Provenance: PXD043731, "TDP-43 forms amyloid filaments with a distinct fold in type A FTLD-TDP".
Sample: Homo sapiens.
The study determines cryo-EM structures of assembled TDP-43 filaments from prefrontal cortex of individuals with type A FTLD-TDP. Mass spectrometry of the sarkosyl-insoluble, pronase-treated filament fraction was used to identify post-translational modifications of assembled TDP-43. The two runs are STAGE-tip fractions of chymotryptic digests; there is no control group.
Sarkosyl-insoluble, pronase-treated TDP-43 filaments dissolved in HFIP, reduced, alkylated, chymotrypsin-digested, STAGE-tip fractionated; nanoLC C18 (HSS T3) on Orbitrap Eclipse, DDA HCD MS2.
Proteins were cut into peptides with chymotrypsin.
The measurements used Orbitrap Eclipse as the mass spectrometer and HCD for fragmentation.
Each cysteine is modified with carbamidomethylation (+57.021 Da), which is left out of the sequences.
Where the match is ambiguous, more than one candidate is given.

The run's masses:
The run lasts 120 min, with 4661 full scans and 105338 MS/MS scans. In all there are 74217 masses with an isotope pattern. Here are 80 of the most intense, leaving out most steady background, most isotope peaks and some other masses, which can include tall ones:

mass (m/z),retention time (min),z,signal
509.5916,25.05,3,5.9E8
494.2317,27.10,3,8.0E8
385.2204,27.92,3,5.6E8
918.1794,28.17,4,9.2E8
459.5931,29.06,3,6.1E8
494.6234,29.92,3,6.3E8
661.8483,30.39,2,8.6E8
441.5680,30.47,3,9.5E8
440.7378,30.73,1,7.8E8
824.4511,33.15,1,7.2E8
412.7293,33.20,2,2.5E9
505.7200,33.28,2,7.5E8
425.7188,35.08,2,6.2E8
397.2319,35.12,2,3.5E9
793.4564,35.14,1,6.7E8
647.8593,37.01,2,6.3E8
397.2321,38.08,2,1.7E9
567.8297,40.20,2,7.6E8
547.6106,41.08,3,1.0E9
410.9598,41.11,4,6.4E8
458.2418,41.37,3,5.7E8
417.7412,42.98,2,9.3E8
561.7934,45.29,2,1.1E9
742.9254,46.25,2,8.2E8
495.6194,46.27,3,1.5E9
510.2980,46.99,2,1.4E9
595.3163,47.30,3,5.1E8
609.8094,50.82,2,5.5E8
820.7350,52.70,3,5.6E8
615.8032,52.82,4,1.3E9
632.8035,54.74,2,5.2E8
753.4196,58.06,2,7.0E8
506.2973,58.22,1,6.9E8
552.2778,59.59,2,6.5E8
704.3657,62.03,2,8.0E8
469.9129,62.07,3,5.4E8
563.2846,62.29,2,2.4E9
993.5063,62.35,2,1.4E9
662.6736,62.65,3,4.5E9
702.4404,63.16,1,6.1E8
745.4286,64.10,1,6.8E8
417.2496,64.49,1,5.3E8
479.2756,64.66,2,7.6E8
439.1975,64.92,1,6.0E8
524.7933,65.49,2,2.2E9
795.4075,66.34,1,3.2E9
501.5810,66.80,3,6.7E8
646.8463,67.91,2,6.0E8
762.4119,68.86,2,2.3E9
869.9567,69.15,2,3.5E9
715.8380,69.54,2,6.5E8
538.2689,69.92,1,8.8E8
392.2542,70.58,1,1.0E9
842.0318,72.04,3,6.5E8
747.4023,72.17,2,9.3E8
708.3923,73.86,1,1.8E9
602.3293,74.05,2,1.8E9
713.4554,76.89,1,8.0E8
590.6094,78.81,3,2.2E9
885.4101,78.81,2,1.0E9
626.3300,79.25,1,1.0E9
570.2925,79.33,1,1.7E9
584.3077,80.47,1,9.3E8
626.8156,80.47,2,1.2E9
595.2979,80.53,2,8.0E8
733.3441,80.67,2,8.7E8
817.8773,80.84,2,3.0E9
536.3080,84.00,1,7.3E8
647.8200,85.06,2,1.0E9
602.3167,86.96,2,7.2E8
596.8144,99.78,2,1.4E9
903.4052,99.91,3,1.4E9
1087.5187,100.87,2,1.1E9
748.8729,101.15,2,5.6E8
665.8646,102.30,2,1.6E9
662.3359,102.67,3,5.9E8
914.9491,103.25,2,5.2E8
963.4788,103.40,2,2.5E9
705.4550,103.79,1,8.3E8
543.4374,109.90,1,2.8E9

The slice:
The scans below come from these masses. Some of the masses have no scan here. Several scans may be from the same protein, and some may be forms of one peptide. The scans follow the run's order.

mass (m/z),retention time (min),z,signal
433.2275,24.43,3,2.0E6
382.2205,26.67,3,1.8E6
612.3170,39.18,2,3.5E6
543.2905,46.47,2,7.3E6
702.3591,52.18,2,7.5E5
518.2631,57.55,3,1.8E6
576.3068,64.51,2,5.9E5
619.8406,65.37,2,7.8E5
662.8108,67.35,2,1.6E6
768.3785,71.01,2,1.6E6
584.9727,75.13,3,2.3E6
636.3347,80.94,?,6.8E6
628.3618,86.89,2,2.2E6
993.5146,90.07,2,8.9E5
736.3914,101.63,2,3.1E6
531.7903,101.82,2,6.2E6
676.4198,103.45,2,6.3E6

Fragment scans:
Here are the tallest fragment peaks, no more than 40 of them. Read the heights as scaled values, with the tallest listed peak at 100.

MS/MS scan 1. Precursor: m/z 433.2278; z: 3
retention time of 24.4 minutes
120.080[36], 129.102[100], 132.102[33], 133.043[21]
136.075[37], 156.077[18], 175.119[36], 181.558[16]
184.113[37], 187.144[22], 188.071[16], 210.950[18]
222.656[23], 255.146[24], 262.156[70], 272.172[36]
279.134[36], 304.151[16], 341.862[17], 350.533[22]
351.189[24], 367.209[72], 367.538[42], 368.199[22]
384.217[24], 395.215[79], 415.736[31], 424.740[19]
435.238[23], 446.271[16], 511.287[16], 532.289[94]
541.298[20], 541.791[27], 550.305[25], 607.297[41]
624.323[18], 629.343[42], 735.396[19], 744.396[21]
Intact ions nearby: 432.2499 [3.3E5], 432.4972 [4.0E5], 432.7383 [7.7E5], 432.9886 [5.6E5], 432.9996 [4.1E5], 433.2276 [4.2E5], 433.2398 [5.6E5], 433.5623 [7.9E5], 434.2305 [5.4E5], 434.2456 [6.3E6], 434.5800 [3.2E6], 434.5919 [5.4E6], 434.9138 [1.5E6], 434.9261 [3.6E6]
Ranked matches:
* RTHPDKITGCL	0.99
Source protein: Dedicator of cytokinesis protein 4 (DOCK4, Q8N1I0)
Ions assigned:
120.080[36] ?, 129.102[100] ?, 132.102[33] y1, 133.043[21] imm. C(cam)
136.075[37] ?, 156.077[18] ?, 175.119[36] ?, 181.558[16] ?
184.113[37] ?, 187.144[22] ?, 188.071[16] ?, 210.950[18] ?
222.656[23] ?, 255.146[24] ?, 262.156[70] ?, 272.172[36] ?
279.134[36] ?, 304.151[16] b5²⁺, 341.862[17] ?, 350.533[22] ?
351.189[24] ?, 367.209[72] ?, 367.538[42] ?, 368.199[22] b6²⁺
384.217[24] ?, 395.215[79] b3, 415.736[31] b7-H2O²⁺, 424.740[19] b7²⁺
435.238[23] ?, 446.271[16] ?, 511.287[16] ?, 532.289[94] ?
541.298[20] ?, 541.791[27] ?, 550.305[25] ?, 607.297[41] b5
624.323[18] ?, 629.343[42] ?, 735.396[19] b6, 744.396[21] ?

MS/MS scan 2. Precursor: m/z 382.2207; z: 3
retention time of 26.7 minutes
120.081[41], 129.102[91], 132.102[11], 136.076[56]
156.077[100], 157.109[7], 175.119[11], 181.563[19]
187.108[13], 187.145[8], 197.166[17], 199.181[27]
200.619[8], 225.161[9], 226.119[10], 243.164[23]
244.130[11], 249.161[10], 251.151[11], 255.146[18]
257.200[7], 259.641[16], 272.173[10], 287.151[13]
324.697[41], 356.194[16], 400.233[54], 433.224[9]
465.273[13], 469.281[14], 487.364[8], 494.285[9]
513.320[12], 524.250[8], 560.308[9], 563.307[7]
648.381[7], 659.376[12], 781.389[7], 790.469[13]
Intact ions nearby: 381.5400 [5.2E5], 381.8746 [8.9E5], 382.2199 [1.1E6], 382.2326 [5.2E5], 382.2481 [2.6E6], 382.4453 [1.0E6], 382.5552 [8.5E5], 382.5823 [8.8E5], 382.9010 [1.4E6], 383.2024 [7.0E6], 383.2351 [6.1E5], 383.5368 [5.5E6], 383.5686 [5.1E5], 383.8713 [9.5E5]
Ranked matches:
* RKDIYITVH	0.99
Source protein: Dedicator of cytokinesis protein 4 (DOCK4, Q8N1I0)
Ions assigned:
120.081[41] ?, 129.102[91] ?, 132.102[11] ?, 136.076[56] imm. Y
156.077[100] y1, 157.109[7] ?, 175.119[11] ?, 181.563[19] ?
187.108[13] ?, 187.145[8] ?, 197.166[17] ?, 199.181[27] ?
200.619[8] b3²⁺, 225.161[9] ?, 226.119[10] ?, 243.164[23] ?
244.130[11] ?, 249.161[10] ?, 251.151[11] ?, 255.146[18] y2
257.200[7] ?, 259.641[16] ?, 272.173[10] ?, 287.151[13] ?
324.697[41] ?, 356.194[16] y3, 400.233[54] b3, 433.224[9] ?
465.273[13] ?, 469.281[14] y4, 487.364[8] ?, 494.285[9] ?
513.320[12] b4, 524.250[8] ?, 560.308[9] ?, 563.307[7] ?
648.381[7] ?, 659.376[12] ?, 781.389[7] ?, 790.469[13] ?

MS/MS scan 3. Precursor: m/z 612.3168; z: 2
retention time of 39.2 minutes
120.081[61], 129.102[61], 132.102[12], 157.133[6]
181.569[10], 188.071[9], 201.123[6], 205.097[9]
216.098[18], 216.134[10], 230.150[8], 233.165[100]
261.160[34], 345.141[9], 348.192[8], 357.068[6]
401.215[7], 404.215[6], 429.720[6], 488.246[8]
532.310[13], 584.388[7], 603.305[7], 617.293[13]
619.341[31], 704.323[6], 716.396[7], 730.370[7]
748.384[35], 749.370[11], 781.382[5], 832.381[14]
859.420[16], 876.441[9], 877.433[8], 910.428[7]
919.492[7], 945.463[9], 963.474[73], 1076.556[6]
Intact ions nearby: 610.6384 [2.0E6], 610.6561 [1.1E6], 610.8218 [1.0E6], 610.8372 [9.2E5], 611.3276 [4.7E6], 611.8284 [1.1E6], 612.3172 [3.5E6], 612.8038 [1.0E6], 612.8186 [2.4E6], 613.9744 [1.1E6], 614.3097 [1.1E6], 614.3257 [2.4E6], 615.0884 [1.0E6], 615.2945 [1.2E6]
Ranked matches:
* FLSQESKGSGAL	0.99
Source protein: Dedicator of cytokinesis protein 4 (DOCK4, Q8N1I0)
Ions assigned:
120.081[61] imm. F, 129.102[61] ?, 132.102[12] y1, 157.133[6] ?
181.569[10] ?, 188.071[9] ?, 201.123[6] internal LS, 205.097[9] ?
216.098[18] internal SQ, 216.134[10] internal SK, 230.150[8] ?, 233.165[100] a2
261.160[34] b2, 345.141[9] internal SQE, 348.192[8] b3, 357.068[6] ?
401.215[7] ?, 404.215[6] y5, 429.720[6] y9-H2O²⁺, 488.246[8] ?
532.310[13] y6, 584.388[7] ?, 603.305[7] ?, 617.293[13] ?
619.341[31] y7, 704.323[6] ?, 716.396[7] ?, 730.370[7] y8-H2O
748.384[35] y8, 749.370[11] ?, 781.382[5] ?, 832.381[14] ?
859.420[16] ?, 876.441[9] y9, 877.433[8] b8, 910.428[7] ?
919.492[7] ?, 945.463[9] y10-H2O, 963.474[73] y10, 1076.556[6] y11

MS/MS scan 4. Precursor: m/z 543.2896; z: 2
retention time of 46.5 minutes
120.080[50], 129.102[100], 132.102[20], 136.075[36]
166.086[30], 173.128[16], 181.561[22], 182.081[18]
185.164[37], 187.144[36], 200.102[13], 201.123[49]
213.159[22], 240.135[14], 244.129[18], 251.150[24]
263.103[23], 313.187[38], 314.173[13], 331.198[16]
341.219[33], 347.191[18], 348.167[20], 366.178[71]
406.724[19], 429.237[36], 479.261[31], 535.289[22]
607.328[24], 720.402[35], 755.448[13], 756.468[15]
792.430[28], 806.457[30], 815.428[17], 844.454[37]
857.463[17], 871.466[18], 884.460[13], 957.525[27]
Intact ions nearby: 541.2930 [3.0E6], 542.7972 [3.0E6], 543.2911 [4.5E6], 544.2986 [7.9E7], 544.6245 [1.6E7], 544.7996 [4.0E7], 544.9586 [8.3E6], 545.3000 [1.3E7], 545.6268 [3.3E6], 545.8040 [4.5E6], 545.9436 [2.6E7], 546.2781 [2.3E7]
Ranked matches:
* DLHLKAQNF	0.99
Source protein: Dedicator of cytokinesis protein 4 (DOCK4, Q8N1I0)
Ions assigned:
120.080[50] imm. F, 129.102[100] ?, 132.102[20] ?, 136.075[36] ?
166.086[30] y1, 173.128[16] ?, 181.561[22] ?, 182.081[18] ?
185.164[37] ?, 187.144[36] ?, 200.102[13] ?, 201.123[49] a2
213.159[22] ?, 240.135[14] b4²⁺, 244.129[18] ?, 251.150[24] ?
263.103[23] y2-NH3, 313.187[38] ?, 314.173[13] ?, 331.198[16] ?
341.219[33] ?, 347.191[18] ?, 348.167[20] b3-H2O, 366.178[71] b3
406.724[19] ?, 429.237[36] y7²⁺, 479.261[31] b4, 535.289[22] ?
607.328[24] y5, 720.402[35] y6, 755.448[13] ?, 756.468[15] ?
792.430[28] ?, 806.457[30] b7, 815.428[17] ?, 844.454[37] ?
857.463[17] y7, 871.466[18] ?, 884.460[13] ?, 957.525[27] ?

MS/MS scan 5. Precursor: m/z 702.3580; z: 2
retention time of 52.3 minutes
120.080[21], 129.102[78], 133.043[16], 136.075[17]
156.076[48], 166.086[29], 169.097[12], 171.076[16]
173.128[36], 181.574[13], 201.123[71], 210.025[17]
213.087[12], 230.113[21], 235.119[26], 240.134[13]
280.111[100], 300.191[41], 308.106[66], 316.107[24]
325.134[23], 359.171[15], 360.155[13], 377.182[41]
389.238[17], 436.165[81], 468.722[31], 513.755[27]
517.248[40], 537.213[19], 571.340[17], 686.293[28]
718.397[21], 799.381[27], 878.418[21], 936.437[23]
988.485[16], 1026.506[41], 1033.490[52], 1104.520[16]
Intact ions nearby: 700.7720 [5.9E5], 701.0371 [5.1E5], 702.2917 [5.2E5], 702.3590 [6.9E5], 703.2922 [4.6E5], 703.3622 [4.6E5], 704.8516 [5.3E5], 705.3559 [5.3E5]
Ranked matches:
* SLVAPHLVEAACH	0.99
Source protein: Brefeldin A-inhibited guanine nucleotide-exchange protein 3 (ARFGEF3, Q5TH69)
Ions assigned:
120.080[21] ?, 129.102[78] ?, 133.043[16] imm. C(cam), 136.075[17] ?
156.076[48] y1, 166.086[29] ?, 169.097[12] ?, 171.076[16] ?
173.128[36] a2, 181.574[13] ?, 201.123[71] b2, 210.025[17] ?
213.087[12] ?, 230.113[21] ?, 235.119[26] ?, 240.134[13] ?
280.111[100] ?, 300.191[41] b3, 308.106[66] ?, 316.107[24] y2
325.134[23] ?, 359.171[15] ?, 360.155[13] ?, 377.182[41] ?
389.238[17] ?, 436.165[81] ?, 468.722[31] y8²⁺, 513.755[27] ?
517.248[40] y9²⁺, 537.213[19] ?, 571.340[17] ?, 686.293[28] y6
718.397[21] ?, 799.381[27] y7, 878.418[21] ?, 936.437[23] y8
988.485[16] ?, 1026.506[41] ?, 1033.490[52] y9, 1104.520[16] y10

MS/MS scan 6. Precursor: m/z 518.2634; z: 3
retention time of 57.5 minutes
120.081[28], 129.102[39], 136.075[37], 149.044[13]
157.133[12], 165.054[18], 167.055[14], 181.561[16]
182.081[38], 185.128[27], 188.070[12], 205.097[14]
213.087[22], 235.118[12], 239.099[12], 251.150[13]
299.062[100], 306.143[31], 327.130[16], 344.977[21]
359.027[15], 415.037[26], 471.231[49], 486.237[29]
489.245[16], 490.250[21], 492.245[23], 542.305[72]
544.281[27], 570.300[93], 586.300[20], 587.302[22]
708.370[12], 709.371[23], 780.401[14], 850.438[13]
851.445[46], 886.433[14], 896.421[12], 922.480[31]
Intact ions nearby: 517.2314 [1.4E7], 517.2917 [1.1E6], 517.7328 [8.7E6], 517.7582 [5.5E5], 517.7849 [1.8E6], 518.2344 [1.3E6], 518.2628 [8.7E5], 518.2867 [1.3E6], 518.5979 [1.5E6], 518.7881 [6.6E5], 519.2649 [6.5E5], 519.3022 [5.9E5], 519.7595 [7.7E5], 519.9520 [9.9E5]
Ranked matches:
* QREGVPDNIKSFY	0.99
Source protein: Dedicator of cytokinesis protein 4 (DOCK4, Q8N1I0)
Ions assigned:
120.081[28] imm. F, 129.102[39] ?, 136.075[37] imm. Y, 149.044[13] ?
157.133[12] ?, 165.054[18] ?, 167.055[14] ?, 181.561[16] ?
182.081[38] y1, 185.128[27] ?, 188.070[12] ?, 205.097[14] ?
213.087[22] ?, 235.118[12] ?, 239.099[12] ?, 251.150[13] ?
299.062[100] ?, 306.143[31] ?, 327.130[16] internal PDN, 344.977[21] ?
359.027[15] ?, 415.037[26] ?, 471.231[49] b4, 486.237[29] ?
489.245[16] ?, 490.250[21] ?, 492.245[23] y8²⁺, 542.305[72] a5
544.281[27] y4, 570.300[93] b5, 586.300[20] ?, 587.302[22] ?
708.370[12] ?, 709.371[23] ?, 780.401[14] ?, 850.438[13] ?
851.445[46] ?, 886.433[14] y7, 896.421[12] b8, 922.480[31] ?

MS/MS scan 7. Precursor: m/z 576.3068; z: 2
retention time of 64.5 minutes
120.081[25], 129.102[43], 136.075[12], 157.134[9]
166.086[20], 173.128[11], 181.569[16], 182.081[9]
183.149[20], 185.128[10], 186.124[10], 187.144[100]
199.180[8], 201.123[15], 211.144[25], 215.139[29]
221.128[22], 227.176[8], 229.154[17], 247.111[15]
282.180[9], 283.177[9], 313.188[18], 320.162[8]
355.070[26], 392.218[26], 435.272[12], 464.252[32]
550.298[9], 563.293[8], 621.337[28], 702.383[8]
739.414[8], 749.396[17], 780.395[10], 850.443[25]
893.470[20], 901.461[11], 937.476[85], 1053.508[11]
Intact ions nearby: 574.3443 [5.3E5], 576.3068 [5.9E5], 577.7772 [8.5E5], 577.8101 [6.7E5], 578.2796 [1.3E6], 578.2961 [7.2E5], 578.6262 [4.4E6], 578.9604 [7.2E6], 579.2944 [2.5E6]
Ranked matches:
* TLSTQADRLF	0.99
Source protein: Brefeldin A-inhibited guanine nucleotide-exchange protein 3 (ARFGEF3, Q5TH69)
Ions assigned:
120.081[25] imm. F, 129.102[43] ?, 136.075[12] ?, 157.134[9] ?
166.086[20] y1, 173.128[11] internal LS-CO, 181.569[16] ?, 182.081[9] ?
183.149[20] ?, 185.128[10] ?, 186.124[10] ?, 187.144[100] a2
199.180[8] ?, 201.123[15] internal LS, 211.144[25] ?, 215.139[29] b2
221.128[22] ?, 227.176[8] ?, 229.154[17] ?, 247.111[15] ?
282.180[9] ?, 283.177[9] ?, 313.188[18] ?, 320.162[8] ?
355.070[26] ?, 392.218[26] ?, 435.272[12] y3, 464.252[32] ?
550.298[9] y4, 563.293[8] ?, 621.337[28] y5, 702.383[8] ?
739.414[8] ?, 749.396[17] y6, 780.395[10] ?, 850.443[25] y7
893.470[20] ?, 901.461[11] ?, 937.476[85] y8, 1053.508[11] ?

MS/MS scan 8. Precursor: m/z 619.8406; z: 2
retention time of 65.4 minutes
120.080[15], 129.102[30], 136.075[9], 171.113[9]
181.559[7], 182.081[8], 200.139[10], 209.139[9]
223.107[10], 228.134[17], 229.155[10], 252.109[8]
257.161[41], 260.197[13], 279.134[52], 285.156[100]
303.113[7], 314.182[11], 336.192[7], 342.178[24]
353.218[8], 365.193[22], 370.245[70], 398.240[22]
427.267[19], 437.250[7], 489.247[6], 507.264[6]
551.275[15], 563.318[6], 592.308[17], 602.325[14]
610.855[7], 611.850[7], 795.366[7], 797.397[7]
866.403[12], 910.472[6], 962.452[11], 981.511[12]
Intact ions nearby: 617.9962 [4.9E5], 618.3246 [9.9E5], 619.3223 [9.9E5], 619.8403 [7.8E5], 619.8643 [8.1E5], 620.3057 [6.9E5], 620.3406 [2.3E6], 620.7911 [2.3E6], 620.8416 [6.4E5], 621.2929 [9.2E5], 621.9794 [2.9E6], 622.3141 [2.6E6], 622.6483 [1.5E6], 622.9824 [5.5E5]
Ranked matches:
* HVDDSLQAIKL	0.90
Source protein: Dedicator of cytokinesis protein 4 (DOCK4, Q8N1I0)
Ions assigned:
120.080[15] ?, 129.102[30] ?, 136.075[9] ?, 171.113[9] ?
181.559[7] ?, 182.081[8] ?, 200.139[10] ?, 209.139[9] a2
223.107[10] ?, 228.134[17] ?, 229.155[10] ?, 252.109[8] ?
257.161[41] ?, 260.197[13] y2, 279.134[52] ?, 285.156[100] ?
303.113[7] ?, 314.182[11] ?, 336.192[7] ?, 342.178[24] ?
353.218[8] ?, 365.193[22] ?, 370.245[70] ?, 398.240[22] ?
427.267[19] ?, 437.250[7] ?, 489.247[6] ?, 507.264[6] ?
551.275[15] ?, 563.318[6] ?, 592.308[17] ?, 602.325[14] ?
610.855[7] ?, 611.850[7] ?, 795.366[7] b7, 797.397[7] ?
866.403[12] b8, 910.472[6] ?, 962.452[11] b9-NH3, 981.511[12] ?

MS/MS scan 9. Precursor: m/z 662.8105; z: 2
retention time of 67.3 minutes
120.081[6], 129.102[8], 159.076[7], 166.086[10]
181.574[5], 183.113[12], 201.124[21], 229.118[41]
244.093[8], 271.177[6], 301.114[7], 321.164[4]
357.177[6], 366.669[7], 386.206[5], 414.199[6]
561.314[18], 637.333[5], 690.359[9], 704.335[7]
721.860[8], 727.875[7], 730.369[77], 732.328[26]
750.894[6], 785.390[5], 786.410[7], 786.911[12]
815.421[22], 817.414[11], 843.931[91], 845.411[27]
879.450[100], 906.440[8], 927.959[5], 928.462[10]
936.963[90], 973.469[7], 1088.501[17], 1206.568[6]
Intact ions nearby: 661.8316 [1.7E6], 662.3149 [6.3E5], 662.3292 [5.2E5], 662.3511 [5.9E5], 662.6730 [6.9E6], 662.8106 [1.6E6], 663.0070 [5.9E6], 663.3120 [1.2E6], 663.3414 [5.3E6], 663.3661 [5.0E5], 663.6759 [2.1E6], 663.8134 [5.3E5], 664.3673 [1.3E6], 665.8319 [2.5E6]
Ranked matches:
* RLACCALQDAF	0.90
Source protein: Brefeldin A-inhibited guanine nucleotide-exchange protein 3 (ARFGEF3, Q5TH69)
Ions assigned:
120.081[6] imm. F, 129.102[8] ?, 159.076[7] ?, 166.086[10] y1
181.574[5] ?, 183.113[12] ?, 201.124[21] ?, 229.118[41] ?
244.093[8] ?, 271.177[6] ?, 301.114[7] ?, 321.164[4] ?
357.177[6] ?, 366.669[7] b6²⁺, 386.206[5] ?, 414.199[6] b7-H2O²⁺
561.314[18] ?, 637.333[5] ?, 690.359[9] ?, 704.335[7] a6
721.860[8] ?, 727.875[7] ?, 730.369[77] ?, 732.328[26] b6
750.894[6] ?, 785.390[5] ?, 786.410[7] ?, 786.911[12] ?
815.421[22] ?, 817.414[11] a7, 843.931[91] ?, 845.411[27] b7
879.450[100] ?, 906.440[8] ?, 927.959[5] ?, 928.462[10] ?
936.963[90] ?, 973.469[7] b8, 1088.501[17] b9, 1206.568[6] ?

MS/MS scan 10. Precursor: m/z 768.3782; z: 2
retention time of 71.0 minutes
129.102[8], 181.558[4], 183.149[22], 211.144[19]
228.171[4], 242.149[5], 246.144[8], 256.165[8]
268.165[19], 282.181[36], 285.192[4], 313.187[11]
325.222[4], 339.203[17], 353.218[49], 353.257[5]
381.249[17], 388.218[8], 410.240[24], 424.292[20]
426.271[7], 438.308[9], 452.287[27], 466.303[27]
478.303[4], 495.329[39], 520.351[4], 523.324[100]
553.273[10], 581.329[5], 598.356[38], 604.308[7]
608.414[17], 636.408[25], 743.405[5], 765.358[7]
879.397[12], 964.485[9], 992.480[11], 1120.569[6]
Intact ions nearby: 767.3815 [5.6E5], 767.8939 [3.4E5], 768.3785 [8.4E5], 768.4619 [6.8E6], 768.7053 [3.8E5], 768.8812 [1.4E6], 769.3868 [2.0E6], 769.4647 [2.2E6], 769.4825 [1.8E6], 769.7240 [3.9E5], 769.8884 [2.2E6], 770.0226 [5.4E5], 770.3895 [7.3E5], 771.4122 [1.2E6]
Ranked matches:
* (pyro)-QREGVPDNIKSFY	0.90
Source protein: Dedicator of cytokinesis protein 4 (DOCK4, Q8N1I0)
Ions assigned:
129.102[8] ?, 181.558[4] ?, 183.149[22] ?, 211.144[19] ?
228.171[4] ?, 242.149[5] ?, 246.144[8] ?, 256.165[8] ?
268.165[19] ?, 282.181[36] ?, 285.192[4] ?, 313.187[11] ?
325.222[4] ?, 339.203[17] ?, 353.218[49] ?, 353.257[5] ?
381.249[17] ?, 388.218[8] ?, 410.240[24] ?, 424.292[20] ?
426.271[7] ?, 438.308[9] ?, 452.287[27] ?, 466.303[27] ?
478.303[4] ?, 495.329[39] ?, 520.351[4] ?, 523.324[100] ?
553.273[10] b5, 581.329[5] ?, 598.356[38] ?, 604.308[7] b11²⁺
608.414[17] ?, 636.408[25] ?, 743.405[5] ?, 765.358[7] b7
879.397[12] b8, 964.485[9] a9, 992.480[11] b9, 1120.569[6] b10

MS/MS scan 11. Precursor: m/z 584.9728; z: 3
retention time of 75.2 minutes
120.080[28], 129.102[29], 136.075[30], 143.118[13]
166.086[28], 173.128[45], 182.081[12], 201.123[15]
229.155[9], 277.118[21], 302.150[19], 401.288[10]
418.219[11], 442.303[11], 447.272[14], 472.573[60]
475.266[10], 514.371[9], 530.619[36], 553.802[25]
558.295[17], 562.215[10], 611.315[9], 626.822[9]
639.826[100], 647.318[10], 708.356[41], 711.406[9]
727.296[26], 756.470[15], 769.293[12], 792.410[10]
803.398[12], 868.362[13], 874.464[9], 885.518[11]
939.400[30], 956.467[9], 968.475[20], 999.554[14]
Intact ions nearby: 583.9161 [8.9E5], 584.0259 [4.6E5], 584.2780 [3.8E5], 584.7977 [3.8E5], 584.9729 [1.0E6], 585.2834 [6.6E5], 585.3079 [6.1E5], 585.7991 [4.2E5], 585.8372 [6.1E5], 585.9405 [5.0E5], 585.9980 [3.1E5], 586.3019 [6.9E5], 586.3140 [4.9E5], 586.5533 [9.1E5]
Ranked matches:
* (pyro)-QLLHGDIEQIRREY	0.90
Source protein: Dedicator of cytokinesis protein 4 (DOCK4, Q8N1I0)
Ions assigned:
120.080[28] ?, 129.102[29] ?, 136.075[30] imm. Y, 143.118[13] ?
166.086[28] ?, 173.128[45] ?, 182.081[12] y1, 201.123[15] ?
229.155[9] ?, 277.118[21] ?, 302.150[19] ?, 401.288[10] ?
418.219[11] ?, 442.303[11] ?, 447.272[14] a4, 472.573[60] y11³⁺
475.266[10] b4, 514.371[9] ?, 530.619[36] ?, 553.802[25] y8²⁺
558.295[17] ?, 562.215[10] ?, 611.315[9] y9²⁺, 626.822[9] ?
639.826[100] y10²⁺, 647.318[10] b6, 708.356[41] y11²⁺, 711.406[9] ?
727.296[26] ?, 756.470[15] ?, 769.293[12] ?, 792.410[10] ?
803.398[12] ?, 868.362[13] ?, 874.464[9] ?, 885.518[11] ?
939.400[30] ?, 956.467[9] ?, 968.475[20] ?, 999.554[14] ?
Likely also present: GLNENQLRIL, charge 2, m/z 585.34; its peaks: y3 401.288, y4 514.371, y6 756.470, y7 885.518, y8 999.554

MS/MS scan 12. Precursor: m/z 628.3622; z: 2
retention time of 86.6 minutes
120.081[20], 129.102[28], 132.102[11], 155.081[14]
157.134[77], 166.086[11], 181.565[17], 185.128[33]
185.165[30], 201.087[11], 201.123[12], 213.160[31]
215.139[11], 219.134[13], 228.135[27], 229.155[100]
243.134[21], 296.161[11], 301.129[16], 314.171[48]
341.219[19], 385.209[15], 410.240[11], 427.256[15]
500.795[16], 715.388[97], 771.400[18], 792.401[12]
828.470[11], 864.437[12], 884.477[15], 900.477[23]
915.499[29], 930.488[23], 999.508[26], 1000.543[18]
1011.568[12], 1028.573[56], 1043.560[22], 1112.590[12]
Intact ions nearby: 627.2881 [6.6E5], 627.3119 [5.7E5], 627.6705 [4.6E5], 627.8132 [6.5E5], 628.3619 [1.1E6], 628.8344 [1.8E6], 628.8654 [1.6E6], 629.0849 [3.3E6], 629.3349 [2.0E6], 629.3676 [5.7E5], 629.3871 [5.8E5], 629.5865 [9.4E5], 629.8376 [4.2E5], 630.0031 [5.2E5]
Ranked matches:
* LVQSLPGISRW	0.90
Source protein: Dedicator of cytokinesis protein 4 (DOCK4, Q8N1I0)
Ions assigned:
120.081[20] ?, 129.102[28] ?, 132.102[11] ?, 155.081[14] ?
157.134[77] ?, 166.086[11] ?, 181.565[17] ?, 185.128[33] ?
185.165[30] a2, 201.087[11] ?, 201.123[12] ?, 213.160[31] b2
215.139[11] ?, 219.134[13] ?, 228.135[27] ?, 229.155[100] ?
243.134[21] ?, 296.161[11] ?, 301.129[16] ?, 314.171[48] ?
341.219[19] b3, 385.209[15] ?, 410.240[11] b4-H2O, 427.256[15] ?
500.795[16] ?, 715.388[97] y6, 771.400[18] ?, 792.401[12] ?
828.470[11] y7, 864.437[12] ?, 884.477[15] ?, 900.477[23] ?
915.499[29] y8, 930.488[23] ?, 999.508[26] ?, 1000.543[18] ?
1011.568[12] ?, 1028.573[56] ?, 1043.560[22] y9, 1112.590[12] ?

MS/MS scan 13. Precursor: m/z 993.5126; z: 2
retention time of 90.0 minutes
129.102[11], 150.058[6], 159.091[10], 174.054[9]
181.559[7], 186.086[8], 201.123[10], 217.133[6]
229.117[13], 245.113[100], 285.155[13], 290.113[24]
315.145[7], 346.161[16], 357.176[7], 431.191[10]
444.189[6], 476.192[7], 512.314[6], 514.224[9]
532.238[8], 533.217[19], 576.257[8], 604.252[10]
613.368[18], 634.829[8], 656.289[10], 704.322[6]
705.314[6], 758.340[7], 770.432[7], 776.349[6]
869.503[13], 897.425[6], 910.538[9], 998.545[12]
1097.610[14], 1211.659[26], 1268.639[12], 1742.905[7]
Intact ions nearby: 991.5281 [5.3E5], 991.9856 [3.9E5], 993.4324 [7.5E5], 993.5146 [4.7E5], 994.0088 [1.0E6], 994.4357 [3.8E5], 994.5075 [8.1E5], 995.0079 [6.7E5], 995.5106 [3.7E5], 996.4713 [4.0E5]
Ranked matches:
* NAVKVTPSLNEDLQVEVM	0.90
Source protein: Brefeldin A-inhibited guanine nucleotide-exchange protein 3 (ARFGEF3, Q5TH69)
Ions assigned:
129.102[11] ?, 150.058[6] y1, 159.091[10] ?, 174.054[9] ?
181.559[7] ?, 186.086[8] b2, 201.123[10] ?, 217.133[6] ?
229.117[13] ?, 245.113[100] ?, 285.155[13] b3, 290.113[24] ?
315.145[7] ?, 346.161[16] ?, 357.176[7] ?, 431.191[10] ?
444.189[6] ?, 476.192[7] ?, 512.314[6] b5, 514.224[9] ?
532.238[8] ?, 533.217[19] ?, 576.257[8] ?, 604.252[10] ?
613.368[18] b6, 634.829[8] b12²⁺, 656.289[10] ?, 704.322[6] ?
705.314[6] ?, 758.340[7] ?, 770.432[7] ?, 776.349[6] ?
869.503[13] ?, 897.425[6] ?, 910.538[9] b9, 998.545[12] ?
1097.610[14] ?, 1211.659[26] ?, 1268.639[12] b12, 1742.905[7] ?

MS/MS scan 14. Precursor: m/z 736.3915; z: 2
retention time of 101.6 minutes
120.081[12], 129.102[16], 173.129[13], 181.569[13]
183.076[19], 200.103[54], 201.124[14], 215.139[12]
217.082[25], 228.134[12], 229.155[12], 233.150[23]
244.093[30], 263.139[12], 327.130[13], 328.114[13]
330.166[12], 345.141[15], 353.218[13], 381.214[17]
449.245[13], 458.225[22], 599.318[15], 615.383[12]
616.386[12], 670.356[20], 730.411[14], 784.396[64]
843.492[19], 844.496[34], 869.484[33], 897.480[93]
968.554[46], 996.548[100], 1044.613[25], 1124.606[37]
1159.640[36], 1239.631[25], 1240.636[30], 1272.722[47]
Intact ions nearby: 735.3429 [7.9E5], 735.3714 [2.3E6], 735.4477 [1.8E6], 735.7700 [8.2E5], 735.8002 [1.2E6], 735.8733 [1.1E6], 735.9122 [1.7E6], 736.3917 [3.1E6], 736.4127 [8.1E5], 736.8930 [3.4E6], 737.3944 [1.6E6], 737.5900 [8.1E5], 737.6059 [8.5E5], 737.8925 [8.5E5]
Ranked matches:
* DVREVANLVQDTL	0.99
Source protein: Dedicator of cytokinesis protein 4 (DOCK4, Q8N1I0)
Ions assigned:
120.081[12] ?, 129.102[16] ?, 173.129[13] ?, 181.569[13] ?
183.076[19] ?, 200.103[54] ?, 201.124[14] ?, 215.139[12] y2-H2O
217.082[25] internal DT, 228.134[12] internal NL, 229.155[12] ?, 233.150[23] y2
244.093[30] internal QD, 263.139[12] ?, 327.130[13] internal QDT-H2O, 328.114[13] ?
330.166[12] y3-H2O, 345.141[15] internal QDT, 353.218[13] ?, 381.214[17] ?
449.245[13] b8²⁺, 458.225[22] y4-H2O, 599.318[15] b5, 615.383[12] ?
616.386[12] ?, 670.356[20] b6, 730.411[14] ?, 784.396[64] b7
843.492[19] ?, 844.496[34] ?, 869.484[33] a8, 897.480[93] b8
968.554[46] a9, 996.548[100] b9, 1044.613[25] ?, 1124.606[37] b10
1159.640[36] ?, 1239.631[25] b11, 1240.636[30] b11 M+1, 1272.722[47] ?

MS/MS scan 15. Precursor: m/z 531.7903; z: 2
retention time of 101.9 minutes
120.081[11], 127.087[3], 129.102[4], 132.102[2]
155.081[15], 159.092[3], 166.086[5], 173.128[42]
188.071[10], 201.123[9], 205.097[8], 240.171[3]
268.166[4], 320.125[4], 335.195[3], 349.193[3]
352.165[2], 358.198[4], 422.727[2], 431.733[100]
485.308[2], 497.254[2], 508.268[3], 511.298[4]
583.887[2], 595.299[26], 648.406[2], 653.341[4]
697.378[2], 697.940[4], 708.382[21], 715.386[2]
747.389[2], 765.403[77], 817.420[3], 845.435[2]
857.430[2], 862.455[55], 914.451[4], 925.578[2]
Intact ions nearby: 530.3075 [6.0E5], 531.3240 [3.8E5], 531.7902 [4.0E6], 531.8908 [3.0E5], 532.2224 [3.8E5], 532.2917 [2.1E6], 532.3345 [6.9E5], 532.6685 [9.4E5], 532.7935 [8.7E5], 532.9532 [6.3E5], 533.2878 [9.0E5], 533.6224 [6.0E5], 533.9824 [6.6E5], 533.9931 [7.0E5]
Ranked matches:
* SLPGISRWF	0.99
Source protein: Dedicator of cytokinesis protein 4 (DOCK4, Q8N1I0) (or a close relative)
Ions assigned:
120.081[11] imm. F, 127.087[3] internal PG-CO, 129.102[4] ?, 132.102[2] ?
155.081[15] internal PG, 159.092[3] imm. W, 166.086[5] y1, 173.128[42] a2
188.071[10] ?, 201.123[9] b2, 205.097[8] ?, 240.171[3] ?
268.166[4] internal LPG, 320.125[4] ?, 335.195[3] ?, 349.193[3] ?
352.165[2] y2, 358.198[4] ?, 422.727[2] y7-H2O²⁺, 431.733[100] y7²⁺
485.308[2] ?, 497.254[2] ?, 508.268[3] y3, 511.298[4] internal PGISR
583.887[2] ?, 595.299[26] y4, 648.406[2] ?, 653.341[4] ?
697.378[2] internal PGISRW, 697.940[4] ?, 708.382[21] y5, 715.386[2] ?
747.389[2] y6-H2O, 765.403[77] y6, 817.420[3] ?, 845.435[2] y7-NH3
857.430[2] ?, 862.455[55] y7, 914.451[4] ?, 925.578[2] ?

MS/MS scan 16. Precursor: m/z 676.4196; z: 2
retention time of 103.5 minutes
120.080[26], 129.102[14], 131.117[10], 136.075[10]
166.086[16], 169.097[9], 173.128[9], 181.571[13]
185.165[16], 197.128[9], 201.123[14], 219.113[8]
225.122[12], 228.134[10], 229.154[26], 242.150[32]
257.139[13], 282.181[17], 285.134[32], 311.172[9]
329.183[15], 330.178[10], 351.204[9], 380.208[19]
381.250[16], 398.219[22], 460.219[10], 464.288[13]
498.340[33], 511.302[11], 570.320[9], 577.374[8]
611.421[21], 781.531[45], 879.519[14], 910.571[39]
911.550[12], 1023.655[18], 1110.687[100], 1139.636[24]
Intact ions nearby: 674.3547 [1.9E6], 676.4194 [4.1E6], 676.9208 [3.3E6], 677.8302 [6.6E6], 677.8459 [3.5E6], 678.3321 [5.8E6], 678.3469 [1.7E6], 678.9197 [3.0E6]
Ranked matches:
* IQSLEGLLPRLL	0.99
Source protein: Brefeldin A-inhibited guanine nucleotide-exchange protein 3 (ARFGEF3, Q5TH69)
Ions assigned:
120.080[26] ?, 129.102[14] ?, 131.117[10] ?, 136.075[10] ?
166.086[16] ?, 169.097[9] ?, 173.128[9] internal SL-CO, 181.571[13] ?
185.165[16] ?, 197.128[9] ?, 201.123[14] internal SL, 219.113[8] ?
225.122[12] b2-NH3, 228.134[10] ?, 229.154[26] ?, 242.150[32] b2
257.139[13] ?, 282.181[17] ?, 285.134[32] ?, 311.172[9] b3-H2O
329.183[15] b3, 330.178[10] ?, 351.204[9] ?, 380.208[19] ?
381.250[16] internal GLLP, 398.219[22] ?, 460.219[10] ?, 464.288[13] ?
498.340[33] y4, 511.302[11] ?, 570.320[9] ?, 577.374[8] ?
611.421[21] y5, 781.531[45] y7, 879.519[14] ?, 910.571[39] y8
911.550[12] ?, 1023.655[18] y9, 1110.687[100] y10, 1139.636[24] ?

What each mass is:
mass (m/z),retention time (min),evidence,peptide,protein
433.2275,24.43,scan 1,RTHPDKITGCL,DOCK4
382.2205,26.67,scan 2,RKDIYITVH,DOCK4
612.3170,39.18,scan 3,FLSQESKGSGAL,DOCK4
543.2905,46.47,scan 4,DLHLKAQNF,DOCK4
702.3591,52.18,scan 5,SLVAPHLVEAACH,ARFGEF3
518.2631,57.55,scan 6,QREGVPDNIKSFY,DOCK4
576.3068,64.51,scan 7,TLSTQADRLF,ARFGEF3
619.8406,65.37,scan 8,HVDDSLQAIKL,DOCK4
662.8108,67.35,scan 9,RLACCALQDAF,ARFGEF3
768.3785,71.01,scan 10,(pyro)-QREGVPDNIKSFY,DOCK4
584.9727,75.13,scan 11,(pyro)-QLLHGDIEQIRREY,DOCK4
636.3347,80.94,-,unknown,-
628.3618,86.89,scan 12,LVQSLPGISRW,DOCK4
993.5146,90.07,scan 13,NAVKVTPSLNEDLQVEVM,ARFGEF3
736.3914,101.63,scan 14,DVREVANLVQDTL,DOCK4
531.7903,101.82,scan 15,SLPGISRWF,DOCK4 (or a close relative)
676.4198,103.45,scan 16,IQSLEGLLPRLL,ARFGEF3

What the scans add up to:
- Scans 1, 2, 3, 4, 6, 8, 10, 11, 12, 14 and 15: 10 peptides of Dedicator of cytokinesis protein 4 (DOCK4, Q8N1I0). These scans cover residues 269-277, 362-375, 591-601, 745-756, 779-791, 799-809, 1208-1216, 1396-1408 and 1445-1456 of its 1966 residues. 1 of the peptides could also come from a close relative.
- Scans 5, 7, 9, 13 and 16: 5 peptides of Brefeldin A-inhibited guanine nucleotide-exchange protein 3 (ARFGEF3, Q5TH69). These scans cover residues 99-116, 677-688, 1116-1125, 1208-1220 and 1605-1615 of its 2177 residues.